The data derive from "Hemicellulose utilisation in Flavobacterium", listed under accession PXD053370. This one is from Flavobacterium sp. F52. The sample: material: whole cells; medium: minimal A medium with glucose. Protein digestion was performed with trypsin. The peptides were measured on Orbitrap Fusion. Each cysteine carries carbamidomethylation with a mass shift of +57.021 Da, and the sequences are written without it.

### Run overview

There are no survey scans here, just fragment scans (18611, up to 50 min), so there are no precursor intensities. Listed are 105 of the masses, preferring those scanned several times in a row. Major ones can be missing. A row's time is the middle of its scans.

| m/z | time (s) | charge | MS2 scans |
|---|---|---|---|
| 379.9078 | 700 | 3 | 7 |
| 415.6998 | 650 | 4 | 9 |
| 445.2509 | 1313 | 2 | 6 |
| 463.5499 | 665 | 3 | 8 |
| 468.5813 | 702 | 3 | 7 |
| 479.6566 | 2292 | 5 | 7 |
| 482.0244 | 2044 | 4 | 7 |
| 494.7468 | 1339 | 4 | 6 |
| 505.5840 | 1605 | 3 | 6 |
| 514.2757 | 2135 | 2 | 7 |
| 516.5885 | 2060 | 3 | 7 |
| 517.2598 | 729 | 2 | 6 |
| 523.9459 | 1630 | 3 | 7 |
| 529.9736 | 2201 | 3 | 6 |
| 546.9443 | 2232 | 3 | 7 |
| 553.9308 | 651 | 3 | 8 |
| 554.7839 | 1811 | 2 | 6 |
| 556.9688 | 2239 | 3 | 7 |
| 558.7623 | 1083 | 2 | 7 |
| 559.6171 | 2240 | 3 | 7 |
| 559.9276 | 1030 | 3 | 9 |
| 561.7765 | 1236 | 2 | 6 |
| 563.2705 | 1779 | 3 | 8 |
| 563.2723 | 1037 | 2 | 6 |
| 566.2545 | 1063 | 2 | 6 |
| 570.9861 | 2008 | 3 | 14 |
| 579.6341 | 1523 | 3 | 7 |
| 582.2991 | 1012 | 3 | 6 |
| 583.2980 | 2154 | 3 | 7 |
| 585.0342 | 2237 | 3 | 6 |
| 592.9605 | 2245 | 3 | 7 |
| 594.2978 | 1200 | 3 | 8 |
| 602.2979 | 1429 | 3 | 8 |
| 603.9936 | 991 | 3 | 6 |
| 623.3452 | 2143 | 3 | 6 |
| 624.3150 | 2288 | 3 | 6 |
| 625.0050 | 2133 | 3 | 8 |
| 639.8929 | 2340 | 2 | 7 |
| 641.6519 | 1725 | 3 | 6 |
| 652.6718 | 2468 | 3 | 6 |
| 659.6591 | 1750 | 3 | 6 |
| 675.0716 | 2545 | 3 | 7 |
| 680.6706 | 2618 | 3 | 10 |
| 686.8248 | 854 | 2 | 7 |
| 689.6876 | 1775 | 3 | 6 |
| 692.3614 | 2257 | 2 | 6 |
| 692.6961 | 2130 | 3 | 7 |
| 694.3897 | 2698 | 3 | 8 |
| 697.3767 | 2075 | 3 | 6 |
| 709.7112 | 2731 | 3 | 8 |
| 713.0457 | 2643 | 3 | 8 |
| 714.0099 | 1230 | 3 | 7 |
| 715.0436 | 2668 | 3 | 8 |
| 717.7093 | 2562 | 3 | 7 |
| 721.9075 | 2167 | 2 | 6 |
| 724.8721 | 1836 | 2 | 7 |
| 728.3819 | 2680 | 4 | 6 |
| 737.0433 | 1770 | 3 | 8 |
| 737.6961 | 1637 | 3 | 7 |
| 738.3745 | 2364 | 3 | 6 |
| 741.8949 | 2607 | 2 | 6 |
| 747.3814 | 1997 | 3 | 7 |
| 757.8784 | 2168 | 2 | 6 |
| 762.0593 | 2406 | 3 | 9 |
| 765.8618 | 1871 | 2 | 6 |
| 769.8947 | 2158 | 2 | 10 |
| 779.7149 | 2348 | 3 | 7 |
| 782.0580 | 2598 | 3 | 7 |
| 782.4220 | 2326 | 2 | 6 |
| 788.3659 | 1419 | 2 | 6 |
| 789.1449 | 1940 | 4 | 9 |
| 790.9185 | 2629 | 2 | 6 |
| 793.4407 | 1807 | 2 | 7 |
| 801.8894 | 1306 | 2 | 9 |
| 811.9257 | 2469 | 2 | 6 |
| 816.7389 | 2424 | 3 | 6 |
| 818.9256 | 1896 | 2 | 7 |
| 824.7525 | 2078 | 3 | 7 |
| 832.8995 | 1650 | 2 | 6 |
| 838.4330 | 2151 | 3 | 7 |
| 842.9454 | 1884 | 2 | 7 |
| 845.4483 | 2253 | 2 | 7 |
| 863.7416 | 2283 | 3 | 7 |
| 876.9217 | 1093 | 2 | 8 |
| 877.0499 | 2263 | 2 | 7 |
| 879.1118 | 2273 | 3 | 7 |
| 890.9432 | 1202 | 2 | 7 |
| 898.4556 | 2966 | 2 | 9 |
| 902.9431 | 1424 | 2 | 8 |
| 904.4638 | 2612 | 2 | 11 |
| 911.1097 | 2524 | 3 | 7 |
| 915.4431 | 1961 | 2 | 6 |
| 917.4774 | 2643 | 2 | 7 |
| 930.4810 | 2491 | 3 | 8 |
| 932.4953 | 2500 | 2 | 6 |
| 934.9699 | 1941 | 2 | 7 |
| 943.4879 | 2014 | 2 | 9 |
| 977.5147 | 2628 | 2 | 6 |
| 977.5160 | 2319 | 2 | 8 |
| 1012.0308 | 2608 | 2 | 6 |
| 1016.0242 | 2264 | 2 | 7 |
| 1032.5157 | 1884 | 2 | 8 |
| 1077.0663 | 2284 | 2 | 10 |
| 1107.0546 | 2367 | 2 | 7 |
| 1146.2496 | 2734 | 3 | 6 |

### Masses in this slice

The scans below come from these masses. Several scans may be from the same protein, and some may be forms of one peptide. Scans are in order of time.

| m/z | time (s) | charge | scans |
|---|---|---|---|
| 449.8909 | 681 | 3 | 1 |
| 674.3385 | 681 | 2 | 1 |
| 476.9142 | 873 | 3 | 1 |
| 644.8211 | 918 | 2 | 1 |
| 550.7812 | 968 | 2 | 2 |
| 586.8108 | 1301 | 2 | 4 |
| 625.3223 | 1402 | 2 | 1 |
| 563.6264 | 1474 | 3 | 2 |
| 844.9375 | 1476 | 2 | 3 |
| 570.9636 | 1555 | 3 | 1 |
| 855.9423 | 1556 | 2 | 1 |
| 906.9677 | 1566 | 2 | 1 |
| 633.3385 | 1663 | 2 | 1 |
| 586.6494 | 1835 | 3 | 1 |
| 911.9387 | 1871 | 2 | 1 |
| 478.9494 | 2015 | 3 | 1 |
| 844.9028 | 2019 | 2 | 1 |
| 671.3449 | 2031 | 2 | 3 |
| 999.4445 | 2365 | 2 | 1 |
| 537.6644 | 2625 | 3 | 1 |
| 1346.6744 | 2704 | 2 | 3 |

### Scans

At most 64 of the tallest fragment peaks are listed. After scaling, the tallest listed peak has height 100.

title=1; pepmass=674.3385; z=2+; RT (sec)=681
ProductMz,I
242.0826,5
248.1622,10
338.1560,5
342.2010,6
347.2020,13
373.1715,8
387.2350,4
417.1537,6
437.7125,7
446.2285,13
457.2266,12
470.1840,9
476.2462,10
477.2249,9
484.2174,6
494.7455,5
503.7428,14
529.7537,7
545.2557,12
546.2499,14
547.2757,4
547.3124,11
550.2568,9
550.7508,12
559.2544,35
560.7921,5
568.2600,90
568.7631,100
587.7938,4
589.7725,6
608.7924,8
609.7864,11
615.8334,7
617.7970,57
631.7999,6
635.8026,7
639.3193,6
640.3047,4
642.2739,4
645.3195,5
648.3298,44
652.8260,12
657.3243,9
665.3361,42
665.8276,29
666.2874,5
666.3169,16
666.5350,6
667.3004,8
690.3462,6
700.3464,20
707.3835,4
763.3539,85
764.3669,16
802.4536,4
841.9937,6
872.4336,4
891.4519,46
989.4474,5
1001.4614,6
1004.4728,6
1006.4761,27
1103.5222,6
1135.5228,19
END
Fragment matches:
347.20,y3
476.25,y4
547.28,y5
648.33,y6
763.35,y7
891.45,y8
446.23,y8++
1006.48,y9
503.74,y9++
1135.52,y10
568.26,y10++
617.80,y11++
342.20,b3
457.23,b4
700.35,b6
872.43,b8
1001.46,b9
373.17,y7-H2O++
437.71,y8-NH3++
989.45,y9-NH3
559.25,y10-H2O++
608.79,y11-H2O++
665.34,precursor-H2O++
665.83,precursor-NH3++
568.76,y10++ isotope
Best hit: LVEDKDTAETAR
P(correct): 0.99
Alternative assignments: none
From: prephenate dehydratase (NU08_1527, A0A444W042, Flavobacterium anhuiense)

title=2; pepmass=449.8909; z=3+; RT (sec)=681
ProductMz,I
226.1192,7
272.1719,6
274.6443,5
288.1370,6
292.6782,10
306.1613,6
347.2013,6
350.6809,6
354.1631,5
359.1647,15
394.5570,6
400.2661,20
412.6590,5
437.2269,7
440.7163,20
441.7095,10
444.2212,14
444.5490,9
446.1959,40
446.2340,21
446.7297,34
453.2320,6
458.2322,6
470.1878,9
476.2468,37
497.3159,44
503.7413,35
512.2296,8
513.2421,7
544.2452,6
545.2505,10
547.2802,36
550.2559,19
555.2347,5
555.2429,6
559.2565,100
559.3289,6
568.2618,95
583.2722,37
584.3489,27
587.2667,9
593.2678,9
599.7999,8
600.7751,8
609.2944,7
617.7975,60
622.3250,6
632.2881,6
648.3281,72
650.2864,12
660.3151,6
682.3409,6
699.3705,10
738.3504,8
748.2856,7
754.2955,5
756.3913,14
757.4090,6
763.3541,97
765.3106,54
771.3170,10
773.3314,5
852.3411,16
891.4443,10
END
The same neutral mass as scan 1, at another charge and at about the same time. Recurring here: that scan's y5, y6, y7, y8, y8++, y9++, y10++ and y11++.
Fragment matches:
347.20,y3
476.25,y4
547.28,y5
648.33,y6
763.35,y7
891.44,y8
446.23,y8++
503.74,y9++
568.26,y10++
617.80,y11++
350.68,b6++
458.23,y4-H2O
437.23,y8-H2O++
559.26,y10-H2O++
682.34,b6-H2O
444.22,precursor-NH3+++
Best hit: LVEDKDTAETAR
P(correct): 0.90
Alternative assignments: none
From: prephenate dehydratase (NU08_1527, A0A444W042, Flavobacterium anhuiense)

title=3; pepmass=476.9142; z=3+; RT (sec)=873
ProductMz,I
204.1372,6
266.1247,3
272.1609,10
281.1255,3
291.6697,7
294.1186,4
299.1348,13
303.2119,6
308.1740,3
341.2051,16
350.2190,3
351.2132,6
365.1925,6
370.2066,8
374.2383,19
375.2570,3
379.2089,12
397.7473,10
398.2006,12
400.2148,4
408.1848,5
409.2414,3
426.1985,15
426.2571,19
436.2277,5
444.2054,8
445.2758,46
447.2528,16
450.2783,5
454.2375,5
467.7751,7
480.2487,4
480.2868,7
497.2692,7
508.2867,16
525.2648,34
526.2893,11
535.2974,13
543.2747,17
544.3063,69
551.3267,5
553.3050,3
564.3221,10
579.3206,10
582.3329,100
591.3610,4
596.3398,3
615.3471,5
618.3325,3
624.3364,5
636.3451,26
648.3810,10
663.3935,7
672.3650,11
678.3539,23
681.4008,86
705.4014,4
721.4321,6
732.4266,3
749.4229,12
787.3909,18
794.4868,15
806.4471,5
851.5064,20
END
Fragment matches:
447.25,y4
544.31,y5
615.35,y6
308.17,y6++
672.37,y7
787.39,y8
444.21,b4
543.27,b5
526.29,y5-H2O
426.20,b4-H2O
525.26,b5-H2O
624.34,b6-H2O
281.13,int. PSN-H2O
299.13,int. PSN
398.20,int. PSNV
Best hit: EAKDVVDGAPSNVK
P(correct): 0.99
Alternative assignments: none
From: Large ribosomal subunit protein bL12 (rplL, A0A1G5K7D0, Flavobacterium anhuiense)
Probable co-eluting peptide: TGIVHAGIGK, 2+, precursor 476.78. Ions: b3 272.16, y4 374.24, y5 445.28, b5 508.29, b6 579.32, y6 582.33, b7 636.35, y7 681.40, b8 749.42, y8 794.49, b9 806.45, y9 851.51

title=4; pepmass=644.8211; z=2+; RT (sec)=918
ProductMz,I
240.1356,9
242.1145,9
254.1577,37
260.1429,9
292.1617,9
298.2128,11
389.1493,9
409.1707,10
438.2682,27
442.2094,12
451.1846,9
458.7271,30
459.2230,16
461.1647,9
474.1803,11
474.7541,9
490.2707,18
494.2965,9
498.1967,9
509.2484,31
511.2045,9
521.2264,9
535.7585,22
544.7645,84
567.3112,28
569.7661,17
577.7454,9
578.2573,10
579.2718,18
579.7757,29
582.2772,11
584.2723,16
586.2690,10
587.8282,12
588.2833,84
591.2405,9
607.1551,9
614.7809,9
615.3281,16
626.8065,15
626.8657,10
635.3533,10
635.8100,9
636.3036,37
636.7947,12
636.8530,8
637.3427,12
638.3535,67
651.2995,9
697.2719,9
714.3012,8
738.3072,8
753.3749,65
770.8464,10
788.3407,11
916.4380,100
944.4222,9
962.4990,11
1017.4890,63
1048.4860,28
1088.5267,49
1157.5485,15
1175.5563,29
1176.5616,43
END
Fragment matches:
753.37,y6
916.44,y7
458.73,y7++
1017.49,y8
509.25,y8++
1088.53,y9
544.76,y9++
1175.56,y10
588.28,y10++
535.76,y9-H2O++
1157.55,y10-H2O
579.27,y10-H2O++
579.78,y10-NH3++
Best hit: LSATYFDEKSK
P(correct): 0.80
Alternative assignments: LSATYDFEKSK (prob. 0.20)
These differ by one swap of neighbours.

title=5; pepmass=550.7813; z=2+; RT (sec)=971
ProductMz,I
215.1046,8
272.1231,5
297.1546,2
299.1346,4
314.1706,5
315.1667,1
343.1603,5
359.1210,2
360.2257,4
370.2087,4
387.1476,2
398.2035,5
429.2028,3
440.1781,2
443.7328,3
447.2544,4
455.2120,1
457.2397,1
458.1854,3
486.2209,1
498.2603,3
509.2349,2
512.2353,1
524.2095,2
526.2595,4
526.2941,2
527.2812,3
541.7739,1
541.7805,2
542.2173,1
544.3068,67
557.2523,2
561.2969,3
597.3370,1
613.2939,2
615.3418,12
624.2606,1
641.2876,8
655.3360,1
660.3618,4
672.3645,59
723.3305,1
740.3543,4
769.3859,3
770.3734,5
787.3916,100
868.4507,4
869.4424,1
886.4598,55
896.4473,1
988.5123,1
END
Relative to scan 3, this peptide measures about 328.17 Da lighter. Recurring here: scan 3's y4, y5, y6, y7 and y8. Moved by the same mass: that scan's b5 to 215.10 (b2 here).
Fragment matches:
360.23,y3
447.25,y4
544.31,y5
615.34,y6
672.36,y7
787.39,y8
886.46,y9
443.73,y9++
215.10,b2
314.17,b3
429.20,b4
486.22,b5
557.25,b6
526.29,y5-H2O
527.28,y5-NH3
597.34,y6-H2O
655.34,y7-NH3
769.39,y8-H2O
770.37,y8-NH3
868.45,y9-H2O
869.44,y9-NH3
723.33,b8-H2O
541.78,precursor-H2O++
272.12,int. VDG
299.13,int. PSN
343.16,int. VDGA
398.20,int. PSNV
Best hit: DVVDGAPSNVK
P(correct): 0.99
Alternative assignments: none
From: Large ribosomal subunit protein bL12 (rplL, A0A1G5K7D0, Flavobacterium anhuiense)

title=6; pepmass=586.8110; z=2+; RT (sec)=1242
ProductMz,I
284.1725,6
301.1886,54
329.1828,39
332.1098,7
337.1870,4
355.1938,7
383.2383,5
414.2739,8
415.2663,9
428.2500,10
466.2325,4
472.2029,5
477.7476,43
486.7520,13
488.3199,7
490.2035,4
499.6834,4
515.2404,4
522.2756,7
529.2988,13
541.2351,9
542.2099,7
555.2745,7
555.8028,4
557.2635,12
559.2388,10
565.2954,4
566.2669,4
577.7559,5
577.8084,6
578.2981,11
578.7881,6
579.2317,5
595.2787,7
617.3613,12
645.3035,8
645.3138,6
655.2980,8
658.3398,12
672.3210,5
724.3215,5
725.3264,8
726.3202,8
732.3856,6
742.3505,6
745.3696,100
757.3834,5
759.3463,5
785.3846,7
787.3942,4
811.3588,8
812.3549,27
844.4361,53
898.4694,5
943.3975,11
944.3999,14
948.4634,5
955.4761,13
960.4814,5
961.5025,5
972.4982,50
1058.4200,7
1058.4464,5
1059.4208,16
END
Fragment matches:
301.19,y3
414.27,y4
529.30,y5
658.34,y6
745.37,y7
844.44,y8
972.50,y9
486.75,y9++
329.18,b3
428.25,b4
759.35,b7
955.48,y9-NH3
477.75,y9-H2O++
577.81,precursor-H2O++
578.30,precursor-NH3++
332.11,int. SED
Best hit: TVQVSEDLPGK
P(correct): 0.99
Alternative assignments: none
From: Chromosome segregation protein SMC (BB050_03019, A0AAC9D1Y3, Flavobacterium anhuiense)

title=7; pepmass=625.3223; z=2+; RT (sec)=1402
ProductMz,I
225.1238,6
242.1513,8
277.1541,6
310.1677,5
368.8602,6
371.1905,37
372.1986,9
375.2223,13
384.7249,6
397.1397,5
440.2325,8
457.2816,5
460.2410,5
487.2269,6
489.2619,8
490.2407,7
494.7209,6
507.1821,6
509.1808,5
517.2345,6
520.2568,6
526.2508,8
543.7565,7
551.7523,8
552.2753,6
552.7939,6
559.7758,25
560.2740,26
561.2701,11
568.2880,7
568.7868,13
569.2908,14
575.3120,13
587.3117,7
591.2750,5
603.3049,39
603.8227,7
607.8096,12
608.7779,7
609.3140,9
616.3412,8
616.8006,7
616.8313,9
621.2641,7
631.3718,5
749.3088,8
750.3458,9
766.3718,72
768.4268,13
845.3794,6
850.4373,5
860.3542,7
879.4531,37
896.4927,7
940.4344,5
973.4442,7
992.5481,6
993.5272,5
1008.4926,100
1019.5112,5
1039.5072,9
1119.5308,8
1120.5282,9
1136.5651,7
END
Fragment matches:
375.22,y3
489.26,y4
603.30,y5
766.37,y6
879.45,y7
440.23,y7++
1008.49,y8
1136.57,y9
568.79,y9++
242.15,b2
371.19,b3
1119.53,y9-NH3
559.78,y9-H2O++
560.27,y9-NH3++
225.12,b2-NH3
973.44,b8-NH3
616.80,precursor-NH3++
277.15,int. LY
507.18,int. YNND
569.29,y9++ isotope
1120.53,y9-NH3 isotope
Best hit: IQELYNNDLK
P(correct): 0.99
Alternative assignments: none
From: Threonine synthase (SAMN02927916_1356, A0ABY0LHE4, Flavobacterium anhuiense)

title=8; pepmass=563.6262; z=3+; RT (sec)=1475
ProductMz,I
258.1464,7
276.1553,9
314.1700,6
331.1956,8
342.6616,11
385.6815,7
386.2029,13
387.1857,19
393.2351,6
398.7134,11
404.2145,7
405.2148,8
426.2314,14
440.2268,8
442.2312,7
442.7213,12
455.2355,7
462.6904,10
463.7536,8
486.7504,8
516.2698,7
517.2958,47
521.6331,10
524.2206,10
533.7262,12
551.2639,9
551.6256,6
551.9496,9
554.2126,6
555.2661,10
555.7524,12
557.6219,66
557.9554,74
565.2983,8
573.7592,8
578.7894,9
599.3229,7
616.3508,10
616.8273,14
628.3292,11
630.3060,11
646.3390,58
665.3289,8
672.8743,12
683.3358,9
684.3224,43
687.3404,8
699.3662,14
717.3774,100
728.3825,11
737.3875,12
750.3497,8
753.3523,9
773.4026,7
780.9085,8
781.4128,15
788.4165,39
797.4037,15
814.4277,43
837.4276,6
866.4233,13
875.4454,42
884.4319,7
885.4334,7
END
Fragment matches:
276.16,y2
404.21,y3
517.30,y4
646.34,y5
717.38,y6
788.42,y7
875.45,y8
672.87,y12++
737.39,y13++
780.91,y14++
814.43,b7
486.75,b9++
258.15,y2-H2O
386.20,y3-H2O
387.19,y3-NH3
628.33,y5-H2O
699.37,y6-H2O
728.38,y13-H2O++
683.34,b6-H2O
684.32,b6-NH3
342.66,b6-NH3++
797.40,b7-NH3
398.71,b7-H2O++
884.43,b8-NH3
442.23,b8-H2O++
442.72,b8-NH3++
557.62,precursor-H2O+++
557.96,precursor-NH3+++
314.17,int. AEL
885.43,b8-NH3 isotope
Best hit: QSEIKDLSAAELQEK
P(correct): 0.99
Alternative assignments: none
From: Large ribosomal subunit protein uL29 (rpmC, A0A1G5J796, Flavobacterium anhuiense)

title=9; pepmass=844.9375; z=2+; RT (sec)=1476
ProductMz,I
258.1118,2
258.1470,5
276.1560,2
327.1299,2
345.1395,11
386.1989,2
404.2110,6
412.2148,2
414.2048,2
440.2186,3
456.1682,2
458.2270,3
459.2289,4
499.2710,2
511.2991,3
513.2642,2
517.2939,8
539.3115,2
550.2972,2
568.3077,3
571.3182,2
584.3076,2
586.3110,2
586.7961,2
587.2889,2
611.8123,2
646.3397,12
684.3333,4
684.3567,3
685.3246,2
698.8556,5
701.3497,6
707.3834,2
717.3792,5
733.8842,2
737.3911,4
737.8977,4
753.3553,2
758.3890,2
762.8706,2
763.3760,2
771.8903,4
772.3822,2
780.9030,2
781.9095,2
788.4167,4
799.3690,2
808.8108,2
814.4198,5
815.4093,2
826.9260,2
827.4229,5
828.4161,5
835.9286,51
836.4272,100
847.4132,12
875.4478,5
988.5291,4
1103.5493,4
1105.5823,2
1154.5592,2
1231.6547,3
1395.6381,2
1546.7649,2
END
The same neutral mass as scan 8, in a different charge state and at about the same time. The peaks in common include that scan's y3, y4, y5, y6, y7, y8, y13++ and y14++.
Fragment matches:
276.16,y2
404.21,y3
517.29,y4
646.34,y5
717.38,y6
788.42,y7
875.45,y8
988.53,y9
1103.55,y10
1231.65,y11
737.39,y13++
780.90,y14++
345.14,b3
458.23,b4
586.31,b5
701.35,b6
814.42,b7
586.80,b11++
771.89,b14++
258.15,y2-H2O
386.20,y3-H2O
772.38,y14-NH3++
327.13,b3-H2O
440.22,b4-H2O
568.31,b5-H2O
684.33,b6-NH3
513.26,b10-H2O++
1154.56,b11-H2O
698.86,b13-NH3++
762.87,b14-H2O++
763.38,b14-NH3++
835.93,precursor-H2O++
836.43,precursor-NH3++
737.90,y13++ isotope
Best hit: QSEIKDLSAAELQEK
P(correct): 0.99
Alternative assignments: none
From: Large ribosomal subunit protein uL29 (rpmC, A0A1G5J796, Flavobacterium anhuiense)

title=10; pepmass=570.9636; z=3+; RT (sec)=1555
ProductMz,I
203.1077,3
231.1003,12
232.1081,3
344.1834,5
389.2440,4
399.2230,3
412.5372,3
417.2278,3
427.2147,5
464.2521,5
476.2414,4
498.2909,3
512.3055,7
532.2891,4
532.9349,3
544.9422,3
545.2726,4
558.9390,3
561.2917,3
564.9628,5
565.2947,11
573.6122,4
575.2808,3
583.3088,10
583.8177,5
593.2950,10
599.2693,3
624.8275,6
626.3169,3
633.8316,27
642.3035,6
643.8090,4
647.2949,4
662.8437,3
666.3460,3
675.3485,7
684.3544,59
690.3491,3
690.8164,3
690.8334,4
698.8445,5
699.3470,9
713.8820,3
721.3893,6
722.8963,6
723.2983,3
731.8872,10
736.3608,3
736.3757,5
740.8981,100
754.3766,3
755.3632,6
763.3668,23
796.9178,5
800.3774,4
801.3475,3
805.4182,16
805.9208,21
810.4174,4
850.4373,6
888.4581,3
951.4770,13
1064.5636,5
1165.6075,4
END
Fragment matches:
464.25,y4
593.30,y5
721.39,y6
850.44,y7
951.48,y8
476.24,y8++
1064.56,y9
1165.61,y10
583.31,y10++
633.83,y11++
684.35,y12++
740.90,y13++
805.42,y14++
344.18,b3
575.28,y5-H2O
624.83,y11-H2O++
675.35,y12-H2O++
731.89,y13-H2O++
427.21,b4-H2O
564.96,precursor-H2O+++
565.29,precursor-NH3+++
805.92,y14++ isotope
Best hit: TELTTTLTEKESVMK
P(correct): 0.99
Alternative assignments: none
From: Chromosome segregation protein SMC (BB050_03019, A0AAC9D1Y3, Flavobacterium anhuiense)

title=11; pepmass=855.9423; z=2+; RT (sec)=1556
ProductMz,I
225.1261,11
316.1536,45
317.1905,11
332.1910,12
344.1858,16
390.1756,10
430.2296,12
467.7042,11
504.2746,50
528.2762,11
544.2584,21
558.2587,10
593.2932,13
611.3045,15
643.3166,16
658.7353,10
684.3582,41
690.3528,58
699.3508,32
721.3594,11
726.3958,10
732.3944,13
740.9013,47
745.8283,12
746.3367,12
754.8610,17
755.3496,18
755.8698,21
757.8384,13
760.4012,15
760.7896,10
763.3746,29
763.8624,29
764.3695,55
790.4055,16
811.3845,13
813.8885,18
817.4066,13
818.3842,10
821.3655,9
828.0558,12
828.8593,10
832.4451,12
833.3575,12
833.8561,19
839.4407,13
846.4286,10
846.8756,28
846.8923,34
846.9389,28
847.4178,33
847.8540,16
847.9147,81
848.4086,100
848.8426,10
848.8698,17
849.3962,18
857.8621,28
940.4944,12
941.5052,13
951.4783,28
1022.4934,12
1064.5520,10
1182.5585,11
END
The same neutral mass as scan 10, in a different charge state and at about the same time. Recurring here: that scan's b3, y5, y8, y9, y12++ and y13++.
Fragment matches:
593.29,y5
951.48,y8
1064.55,y9
684.36,y12++
740.90,y13++
344.19,b3
760.40,b7
732.39,y13-NH3++
528.28,b5-H2O
846.94,precursor-H2O++
847.42,precursor-NH3++
Best hit: TELTTTLTEKESVMK
P(correct): 0.90
Alternative assignments: none
From: Chromosome segregation protein SMC (BB050_03019, A0AAC9D1Y3, Flavobacterium anhuiense)

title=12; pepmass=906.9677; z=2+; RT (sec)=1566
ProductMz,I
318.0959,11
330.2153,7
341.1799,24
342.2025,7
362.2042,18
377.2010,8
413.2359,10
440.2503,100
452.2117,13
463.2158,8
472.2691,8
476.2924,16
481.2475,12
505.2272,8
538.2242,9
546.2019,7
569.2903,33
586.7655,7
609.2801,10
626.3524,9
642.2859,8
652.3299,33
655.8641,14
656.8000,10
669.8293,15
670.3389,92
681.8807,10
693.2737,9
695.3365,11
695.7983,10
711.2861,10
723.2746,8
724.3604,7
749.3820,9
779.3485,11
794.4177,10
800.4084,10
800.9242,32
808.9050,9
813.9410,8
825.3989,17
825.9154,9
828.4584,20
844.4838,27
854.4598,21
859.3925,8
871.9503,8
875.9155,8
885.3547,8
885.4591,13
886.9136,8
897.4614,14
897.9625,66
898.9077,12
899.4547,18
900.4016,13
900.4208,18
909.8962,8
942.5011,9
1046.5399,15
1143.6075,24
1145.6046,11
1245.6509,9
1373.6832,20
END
Fragment matches: none
Best hit: unassigned

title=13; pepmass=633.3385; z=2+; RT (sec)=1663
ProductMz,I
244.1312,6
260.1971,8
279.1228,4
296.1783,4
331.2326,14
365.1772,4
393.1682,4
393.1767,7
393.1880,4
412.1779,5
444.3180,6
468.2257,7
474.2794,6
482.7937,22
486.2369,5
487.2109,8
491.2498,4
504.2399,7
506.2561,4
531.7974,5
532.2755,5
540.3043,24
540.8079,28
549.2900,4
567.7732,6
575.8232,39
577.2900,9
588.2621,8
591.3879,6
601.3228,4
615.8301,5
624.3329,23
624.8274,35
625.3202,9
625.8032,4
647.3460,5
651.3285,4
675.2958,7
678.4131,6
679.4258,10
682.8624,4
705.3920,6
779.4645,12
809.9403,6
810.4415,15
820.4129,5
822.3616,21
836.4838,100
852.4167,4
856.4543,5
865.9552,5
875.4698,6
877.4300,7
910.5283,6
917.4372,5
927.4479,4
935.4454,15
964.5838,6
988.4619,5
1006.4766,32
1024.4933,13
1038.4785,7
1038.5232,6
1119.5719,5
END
Fragment matches:
260.20,y2
331.23,y3
444.32,y4
591.39,y5
678.41,y6
588.26,b5
675.30,b6
822.36,b7
935.45,b8
468.23,b8++
1006.48,b9
1119.57,b10
917.44,b8-H2O
988.46,b9-H2O
624.33,precursor-H2O++
624.83,precursor-NH3++
Best hit: TSRQDSFIAIK
P(correct): 0.90
Alternative assignments: none

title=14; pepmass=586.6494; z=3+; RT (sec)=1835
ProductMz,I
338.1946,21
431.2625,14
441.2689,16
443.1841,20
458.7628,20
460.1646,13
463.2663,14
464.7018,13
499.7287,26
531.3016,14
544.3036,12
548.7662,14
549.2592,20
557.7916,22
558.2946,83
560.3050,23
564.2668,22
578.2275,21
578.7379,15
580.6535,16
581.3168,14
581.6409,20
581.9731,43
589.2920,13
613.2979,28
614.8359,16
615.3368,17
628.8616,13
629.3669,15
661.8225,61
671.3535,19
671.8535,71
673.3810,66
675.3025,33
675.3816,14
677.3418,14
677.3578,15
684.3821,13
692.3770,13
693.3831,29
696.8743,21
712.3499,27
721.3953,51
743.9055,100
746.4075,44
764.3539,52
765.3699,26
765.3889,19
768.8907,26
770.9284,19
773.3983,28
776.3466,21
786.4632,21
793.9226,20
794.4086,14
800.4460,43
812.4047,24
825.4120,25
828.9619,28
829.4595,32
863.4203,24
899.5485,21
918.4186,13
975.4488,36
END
Fragment matches:
431.26,y4
560.31,y5
673.38,y6
786.46,y7
899.55,y8
441.27,y8-H2O++
580.65,precursor-H2O+++
Best hit: SGISENDRILLEGVQK
P(correct): 0.90
Alternative assignments: none

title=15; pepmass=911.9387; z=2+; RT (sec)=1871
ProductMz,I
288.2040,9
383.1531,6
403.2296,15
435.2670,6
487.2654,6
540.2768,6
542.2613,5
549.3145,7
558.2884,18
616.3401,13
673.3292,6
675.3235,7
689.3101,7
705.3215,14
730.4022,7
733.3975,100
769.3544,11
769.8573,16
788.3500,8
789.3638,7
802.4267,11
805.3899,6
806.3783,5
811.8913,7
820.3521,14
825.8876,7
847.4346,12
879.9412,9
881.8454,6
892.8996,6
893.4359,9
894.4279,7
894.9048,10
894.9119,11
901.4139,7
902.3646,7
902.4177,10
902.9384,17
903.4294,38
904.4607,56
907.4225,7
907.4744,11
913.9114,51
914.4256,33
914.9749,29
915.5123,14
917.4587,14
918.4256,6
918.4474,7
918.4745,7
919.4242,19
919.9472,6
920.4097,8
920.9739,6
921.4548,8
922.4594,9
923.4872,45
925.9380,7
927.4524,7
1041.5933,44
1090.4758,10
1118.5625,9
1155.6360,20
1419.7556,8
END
Fragment matches:
288.20,y2
435.27,y3
549.31,y4
733.40,y6
847.43,y7
904.46,y8
1118.56,y10
769.35,y14++
825.89,y15++
558.29,b6
705.32,b7
820.35,b8
919.42,b9
1090.48,b11
540.28,b6-H2O
901.41,b9-H2O
879.94,precursor-CH4SO++
902.94,precursor-H2O++
903.43,precursor-NH3++
769.86,y14++ isotope
Best hit: ATISNAM(+15.99)DVGNPSNFIR
P(correct): 0.99
Alternative assignments: none
From: Threonine synthase (SAMN02927916_1356, A0ABY0LHE4, Flavobacterium anhuiense)

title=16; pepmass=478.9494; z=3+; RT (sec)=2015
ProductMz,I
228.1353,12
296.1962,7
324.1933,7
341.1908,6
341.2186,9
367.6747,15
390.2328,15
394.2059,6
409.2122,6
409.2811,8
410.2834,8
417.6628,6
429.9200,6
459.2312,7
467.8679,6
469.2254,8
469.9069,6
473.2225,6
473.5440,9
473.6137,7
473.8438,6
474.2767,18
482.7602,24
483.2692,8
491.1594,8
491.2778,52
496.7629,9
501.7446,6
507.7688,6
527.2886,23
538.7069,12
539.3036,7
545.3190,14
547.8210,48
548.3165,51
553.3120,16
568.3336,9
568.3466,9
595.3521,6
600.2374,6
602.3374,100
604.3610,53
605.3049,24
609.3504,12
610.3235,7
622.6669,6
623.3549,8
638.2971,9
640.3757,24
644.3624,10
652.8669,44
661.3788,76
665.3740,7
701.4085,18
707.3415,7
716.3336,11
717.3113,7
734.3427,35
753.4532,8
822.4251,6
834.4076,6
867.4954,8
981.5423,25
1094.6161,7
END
Fragment matches:
390.23,y3
527.29,y4
640.38,y5
753.45,y6
867.50,y7
981.54,y8
491.28,y8++
1094.62,y9
547.82,y9++
604.36,y10++
661.38,y11++
228.14,b2
341.22,b3
568.35,b5
623.35,y5-NH3
482.76,y8-NH3++
539.30,y9-NH3++
595.35,y10-H2O++
652.87,y11-NH3++
324.19,b3-NH3
665.37,b6-NH3
Best hit: LNLLNNILHDKK
P(correct): 0.99
Alternative assignments: none
Probable co-eluting peptide: QHPIEEVGAWLR, 3+, precursor 478.92. Ions: y3 474.28, y4 545.32, y5 602.34, b5 605.30, y6 701.41, b6 734.34

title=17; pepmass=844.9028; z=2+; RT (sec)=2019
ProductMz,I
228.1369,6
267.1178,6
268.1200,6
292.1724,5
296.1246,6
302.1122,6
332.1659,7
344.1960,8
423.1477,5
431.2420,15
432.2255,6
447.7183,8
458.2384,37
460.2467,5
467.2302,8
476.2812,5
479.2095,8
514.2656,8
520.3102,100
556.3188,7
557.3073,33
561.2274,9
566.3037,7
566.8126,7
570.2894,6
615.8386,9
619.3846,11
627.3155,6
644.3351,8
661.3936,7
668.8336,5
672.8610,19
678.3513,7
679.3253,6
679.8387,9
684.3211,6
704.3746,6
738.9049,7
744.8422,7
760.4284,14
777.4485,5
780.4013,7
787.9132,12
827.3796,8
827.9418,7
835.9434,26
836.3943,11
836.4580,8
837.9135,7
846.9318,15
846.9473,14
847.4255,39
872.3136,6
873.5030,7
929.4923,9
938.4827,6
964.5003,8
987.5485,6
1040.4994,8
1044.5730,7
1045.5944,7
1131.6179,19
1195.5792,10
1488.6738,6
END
Fragment matches:
520.31,y4
619.38,y5
777.45,y7
679.33,y12++
1488.67,y13
744.84,y13++
332.17,b3
760.43,y7-NH3
460.25,y8-H2O++
836.39,precursor-NH3++
Best hit: SIMYGEACSAVPLYK
P(correct): 0.90
Alternative assignments: none
From: DUF2480 domain containing protein (BB050_01428, A0AAC9D0N0, Flavobacterium anhuiense)

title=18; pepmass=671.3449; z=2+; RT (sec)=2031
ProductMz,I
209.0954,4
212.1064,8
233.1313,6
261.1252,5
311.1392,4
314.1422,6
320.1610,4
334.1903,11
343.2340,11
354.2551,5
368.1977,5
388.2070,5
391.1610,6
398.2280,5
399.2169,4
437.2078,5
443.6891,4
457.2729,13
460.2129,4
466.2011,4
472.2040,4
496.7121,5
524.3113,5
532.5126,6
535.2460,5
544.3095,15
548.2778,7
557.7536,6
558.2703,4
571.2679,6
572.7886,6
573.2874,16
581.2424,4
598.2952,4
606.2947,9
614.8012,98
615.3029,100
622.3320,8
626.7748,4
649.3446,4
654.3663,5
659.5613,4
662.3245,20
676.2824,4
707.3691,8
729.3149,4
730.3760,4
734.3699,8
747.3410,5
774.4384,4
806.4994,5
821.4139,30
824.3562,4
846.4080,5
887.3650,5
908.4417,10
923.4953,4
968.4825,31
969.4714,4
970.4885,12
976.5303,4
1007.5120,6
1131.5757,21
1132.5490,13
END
Fragment matches:
343.23,y3
457.27,y4
544.31,y5
707.37,y6
821.41,y7
968.48,y8
614.80,y10++
606.29,y10-NH3++
615.30,y10++ isotope
Best hit: IPYFNYSNPVK
P(correct): 0.99
Alternative assignments: none
From: LETM1-like protein (BB050_02838, A0AAC9D0X3, Flavobacterium anhuiense)

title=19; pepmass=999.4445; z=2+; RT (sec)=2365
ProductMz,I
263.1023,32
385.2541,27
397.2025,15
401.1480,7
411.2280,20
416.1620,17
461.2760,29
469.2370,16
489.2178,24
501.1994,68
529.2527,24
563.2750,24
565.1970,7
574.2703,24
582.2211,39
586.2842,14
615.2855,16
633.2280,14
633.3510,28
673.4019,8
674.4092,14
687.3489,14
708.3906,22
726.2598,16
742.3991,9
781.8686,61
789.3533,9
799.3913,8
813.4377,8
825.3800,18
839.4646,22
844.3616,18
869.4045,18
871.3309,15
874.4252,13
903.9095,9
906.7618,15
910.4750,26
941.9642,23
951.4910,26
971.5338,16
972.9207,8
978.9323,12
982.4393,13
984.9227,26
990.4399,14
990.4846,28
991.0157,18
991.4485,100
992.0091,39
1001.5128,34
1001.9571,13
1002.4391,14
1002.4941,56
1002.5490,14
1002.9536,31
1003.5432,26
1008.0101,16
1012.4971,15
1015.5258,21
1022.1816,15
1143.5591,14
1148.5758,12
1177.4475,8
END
Fragment matches:
674.41,y6
1148.58,y10
263.10,b2
582.22,b5-H2O
1177.45,b10-H2O
990.44,precursor-H2O++
Best hit: DFSSYSYTDEETLEALK
P(correct): 0.55
Alternative assignments: none
From: Threonine synthase (SAMN02927916_1356, A0ABY0LHE4, Flavobacterium anhuiense), if the peptide is right

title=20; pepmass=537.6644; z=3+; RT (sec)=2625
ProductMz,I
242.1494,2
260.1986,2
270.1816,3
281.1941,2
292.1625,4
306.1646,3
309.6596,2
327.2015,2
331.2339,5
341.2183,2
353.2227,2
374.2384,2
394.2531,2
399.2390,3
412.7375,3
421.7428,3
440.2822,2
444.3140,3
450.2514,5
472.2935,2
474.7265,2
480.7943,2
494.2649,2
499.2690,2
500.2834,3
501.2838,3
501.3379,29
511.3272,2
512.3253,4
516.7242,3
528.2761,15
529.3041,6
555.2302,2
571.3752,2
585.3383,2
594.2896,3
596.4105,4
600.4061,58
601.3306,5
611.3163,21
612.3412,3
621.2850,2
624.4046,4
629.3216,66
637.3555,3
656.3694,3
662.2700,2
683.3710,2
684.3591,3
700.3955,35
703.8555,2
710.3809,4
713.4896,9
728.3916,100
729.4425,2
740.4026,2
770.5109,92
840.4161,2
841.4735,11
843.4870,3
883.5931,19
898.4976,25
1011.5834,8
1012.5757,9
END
Fragment matches:
260.20,y2
331.23,y3
444.31,y4
501.34,y5
600.41,y6
713.49,y7
770.51,y8
883.59,y9
399.24,b3
528.28,b4
629.32,b5
728.39,b6
841.47,b7
898.50,b8
1011.58,b9
611.32,b5-H2O
306.16,b5-H2O++
710.38,b6-H2O
500.28,a4
601.33,a5
700.40,a6
242.15,int. GLA
270.18,int. VLG
327.20,int. GIVG
341.22,int. VGLA
Best hit: RIEETVLGIVGLALK
P(correct): 0.99
Alternative assignments: none
From: LETM1-like protein (BB050_02838, A0AAC9D0X3, Flavobacterium anhuiense)

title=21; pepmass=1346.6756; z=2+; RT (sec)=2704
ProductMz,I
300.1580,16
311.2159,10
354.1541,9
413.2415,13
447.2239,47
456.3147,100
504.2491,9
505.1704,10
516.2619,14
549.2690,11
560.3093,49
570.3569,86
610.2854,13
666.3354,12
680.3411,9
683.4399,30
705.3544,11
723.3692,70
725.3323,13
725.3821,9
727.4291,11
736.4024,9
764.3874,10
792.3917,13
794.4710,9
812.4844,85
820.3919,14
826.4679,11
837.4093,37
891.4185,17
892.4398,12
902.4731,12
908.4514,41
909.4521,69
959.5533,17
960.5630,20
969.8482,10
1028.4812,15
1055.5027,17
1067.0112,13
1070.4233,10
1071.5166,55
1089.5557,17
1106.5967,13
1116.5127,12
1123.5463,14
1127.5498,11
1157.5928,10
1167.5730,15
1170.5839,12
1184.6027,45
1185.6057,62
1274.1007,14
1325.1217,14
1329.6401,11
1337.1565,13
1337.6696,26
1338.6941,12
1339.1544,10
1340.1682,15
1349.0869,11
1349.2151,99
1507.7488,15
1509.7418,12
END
Fragment matches: none
Best hit: unidentified
Some peaks fit a peptide that may have been co-isolated: FIDALYNAYIGSDASMFEINPVLK, 2+, precursor 1346.17. Ions: b4 447.22, y4 456.31, b5 560.31, y5 570.36, b6 723.37, y7 812.48, b7 837.41, b8 908.45, y8 959.55, b9 1071.52, b10 1184.60, y14 1507.75

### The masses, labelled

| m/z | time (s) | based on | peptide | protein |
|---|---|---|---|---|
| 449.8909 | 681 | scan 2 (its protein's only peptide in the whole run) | LVEDKDTAETAR | prephenate dehydratase (A0A444W042) (rests on one peptide) |
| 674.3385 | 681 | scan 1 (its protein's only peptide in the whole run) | LVEDKDTAETAR | prephenate dehydratase (A0A444W042) (rests on one peptide) |
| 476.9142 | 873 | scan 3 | EAKDVVDGAPSNVK | rplL |
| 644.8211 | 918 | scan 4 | LSATYFDEKSK (uncertain) | - |
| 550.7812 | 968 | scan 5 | DVVDGAPSNVK | rplL |
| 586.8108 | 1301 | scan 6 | TVQVSEDLPGK | Chromosome segregation protein SMC (A0AAC9D1Y3) |
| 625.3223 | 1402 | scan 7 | IQELYNNDLK | Threonine synthase (A0ABY0LHE4) |
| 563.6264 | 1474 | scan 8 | QSEIKDLSAAELQEK | rpmC |
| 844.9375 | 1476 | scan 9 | QSEIKDLSAAELQEK | rpmC |
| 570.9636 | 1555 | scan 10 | TELTTTLTEKESVMK | Chromosome segregation protein SMC (A0AAC9D1Y3) |
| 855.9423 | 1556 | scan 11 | TELTTTLTEKESVMK | Chromosome segregation protein SMC (A0AAC9D1Y3) |
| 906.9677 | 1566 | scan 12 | not assigned | - |
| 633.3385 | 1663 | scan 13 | TSRQDSFIAIK | - |
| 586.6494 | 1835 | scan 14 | SGISENDRILLEGVQK | - |
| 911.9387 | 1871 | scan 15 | ATISNAM(+15.99)DVGNPSNFIR | Threonine synthase (A0ABY0LHE4) |
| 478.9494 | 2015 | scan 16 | LNLLNNILHDKK | - |
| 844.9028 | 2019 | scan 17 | SIMYGEACSAVPLYK | DUF2480 domain containing protein (A0AAC9D0N0) |
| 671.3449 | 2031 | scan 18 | IPYFNYSNPVK | LETM1-like protein (A0AAC9D0X3) |
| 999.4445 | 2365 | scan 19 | DFSSYSYTDEETLEALK (uncertain) | Threonine synthase (A0ABY0LHE4), if the peptide is right |
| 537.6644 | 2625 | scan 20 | RIEETVLGIVGLALK | LETM1-like protein (A0AAC9D0X3) |
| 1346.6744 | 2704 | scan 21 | not assigned | - |

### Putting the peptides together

- Scans 3 and 5: 2 peptides of Large ribosomal subunit protein bL12 (rplL, A0A1G5K7D0, Flavobacterium anhuiense). These scans cover residues 85-98 of its 123 residues.
- Scans 6, 10 and 11: 2 peptides of Chromosome segregation protein SMC (BB050_03019, A0AAC9D1Y3, Flavobacterium anhuiense). These scans cover residues 41-55 and 256-266 of its 292 residues.
- Scans 7 and 15: 2 peptides of Threonine synthase (SAMN02927916_1356, A0ABY0LHE4, Flavobacterium anhuiense). These scans cover residues 296-322 of its 429 residues. Scan 19 may belong here too.
- Scans 18 and 20: 2 peptides of LETM1-like protein (BB050_02838, A0AAC9D0X3, Flavobacterium anhuiense). These scans cover residues 172-186 and 290-300 of its 400 residues.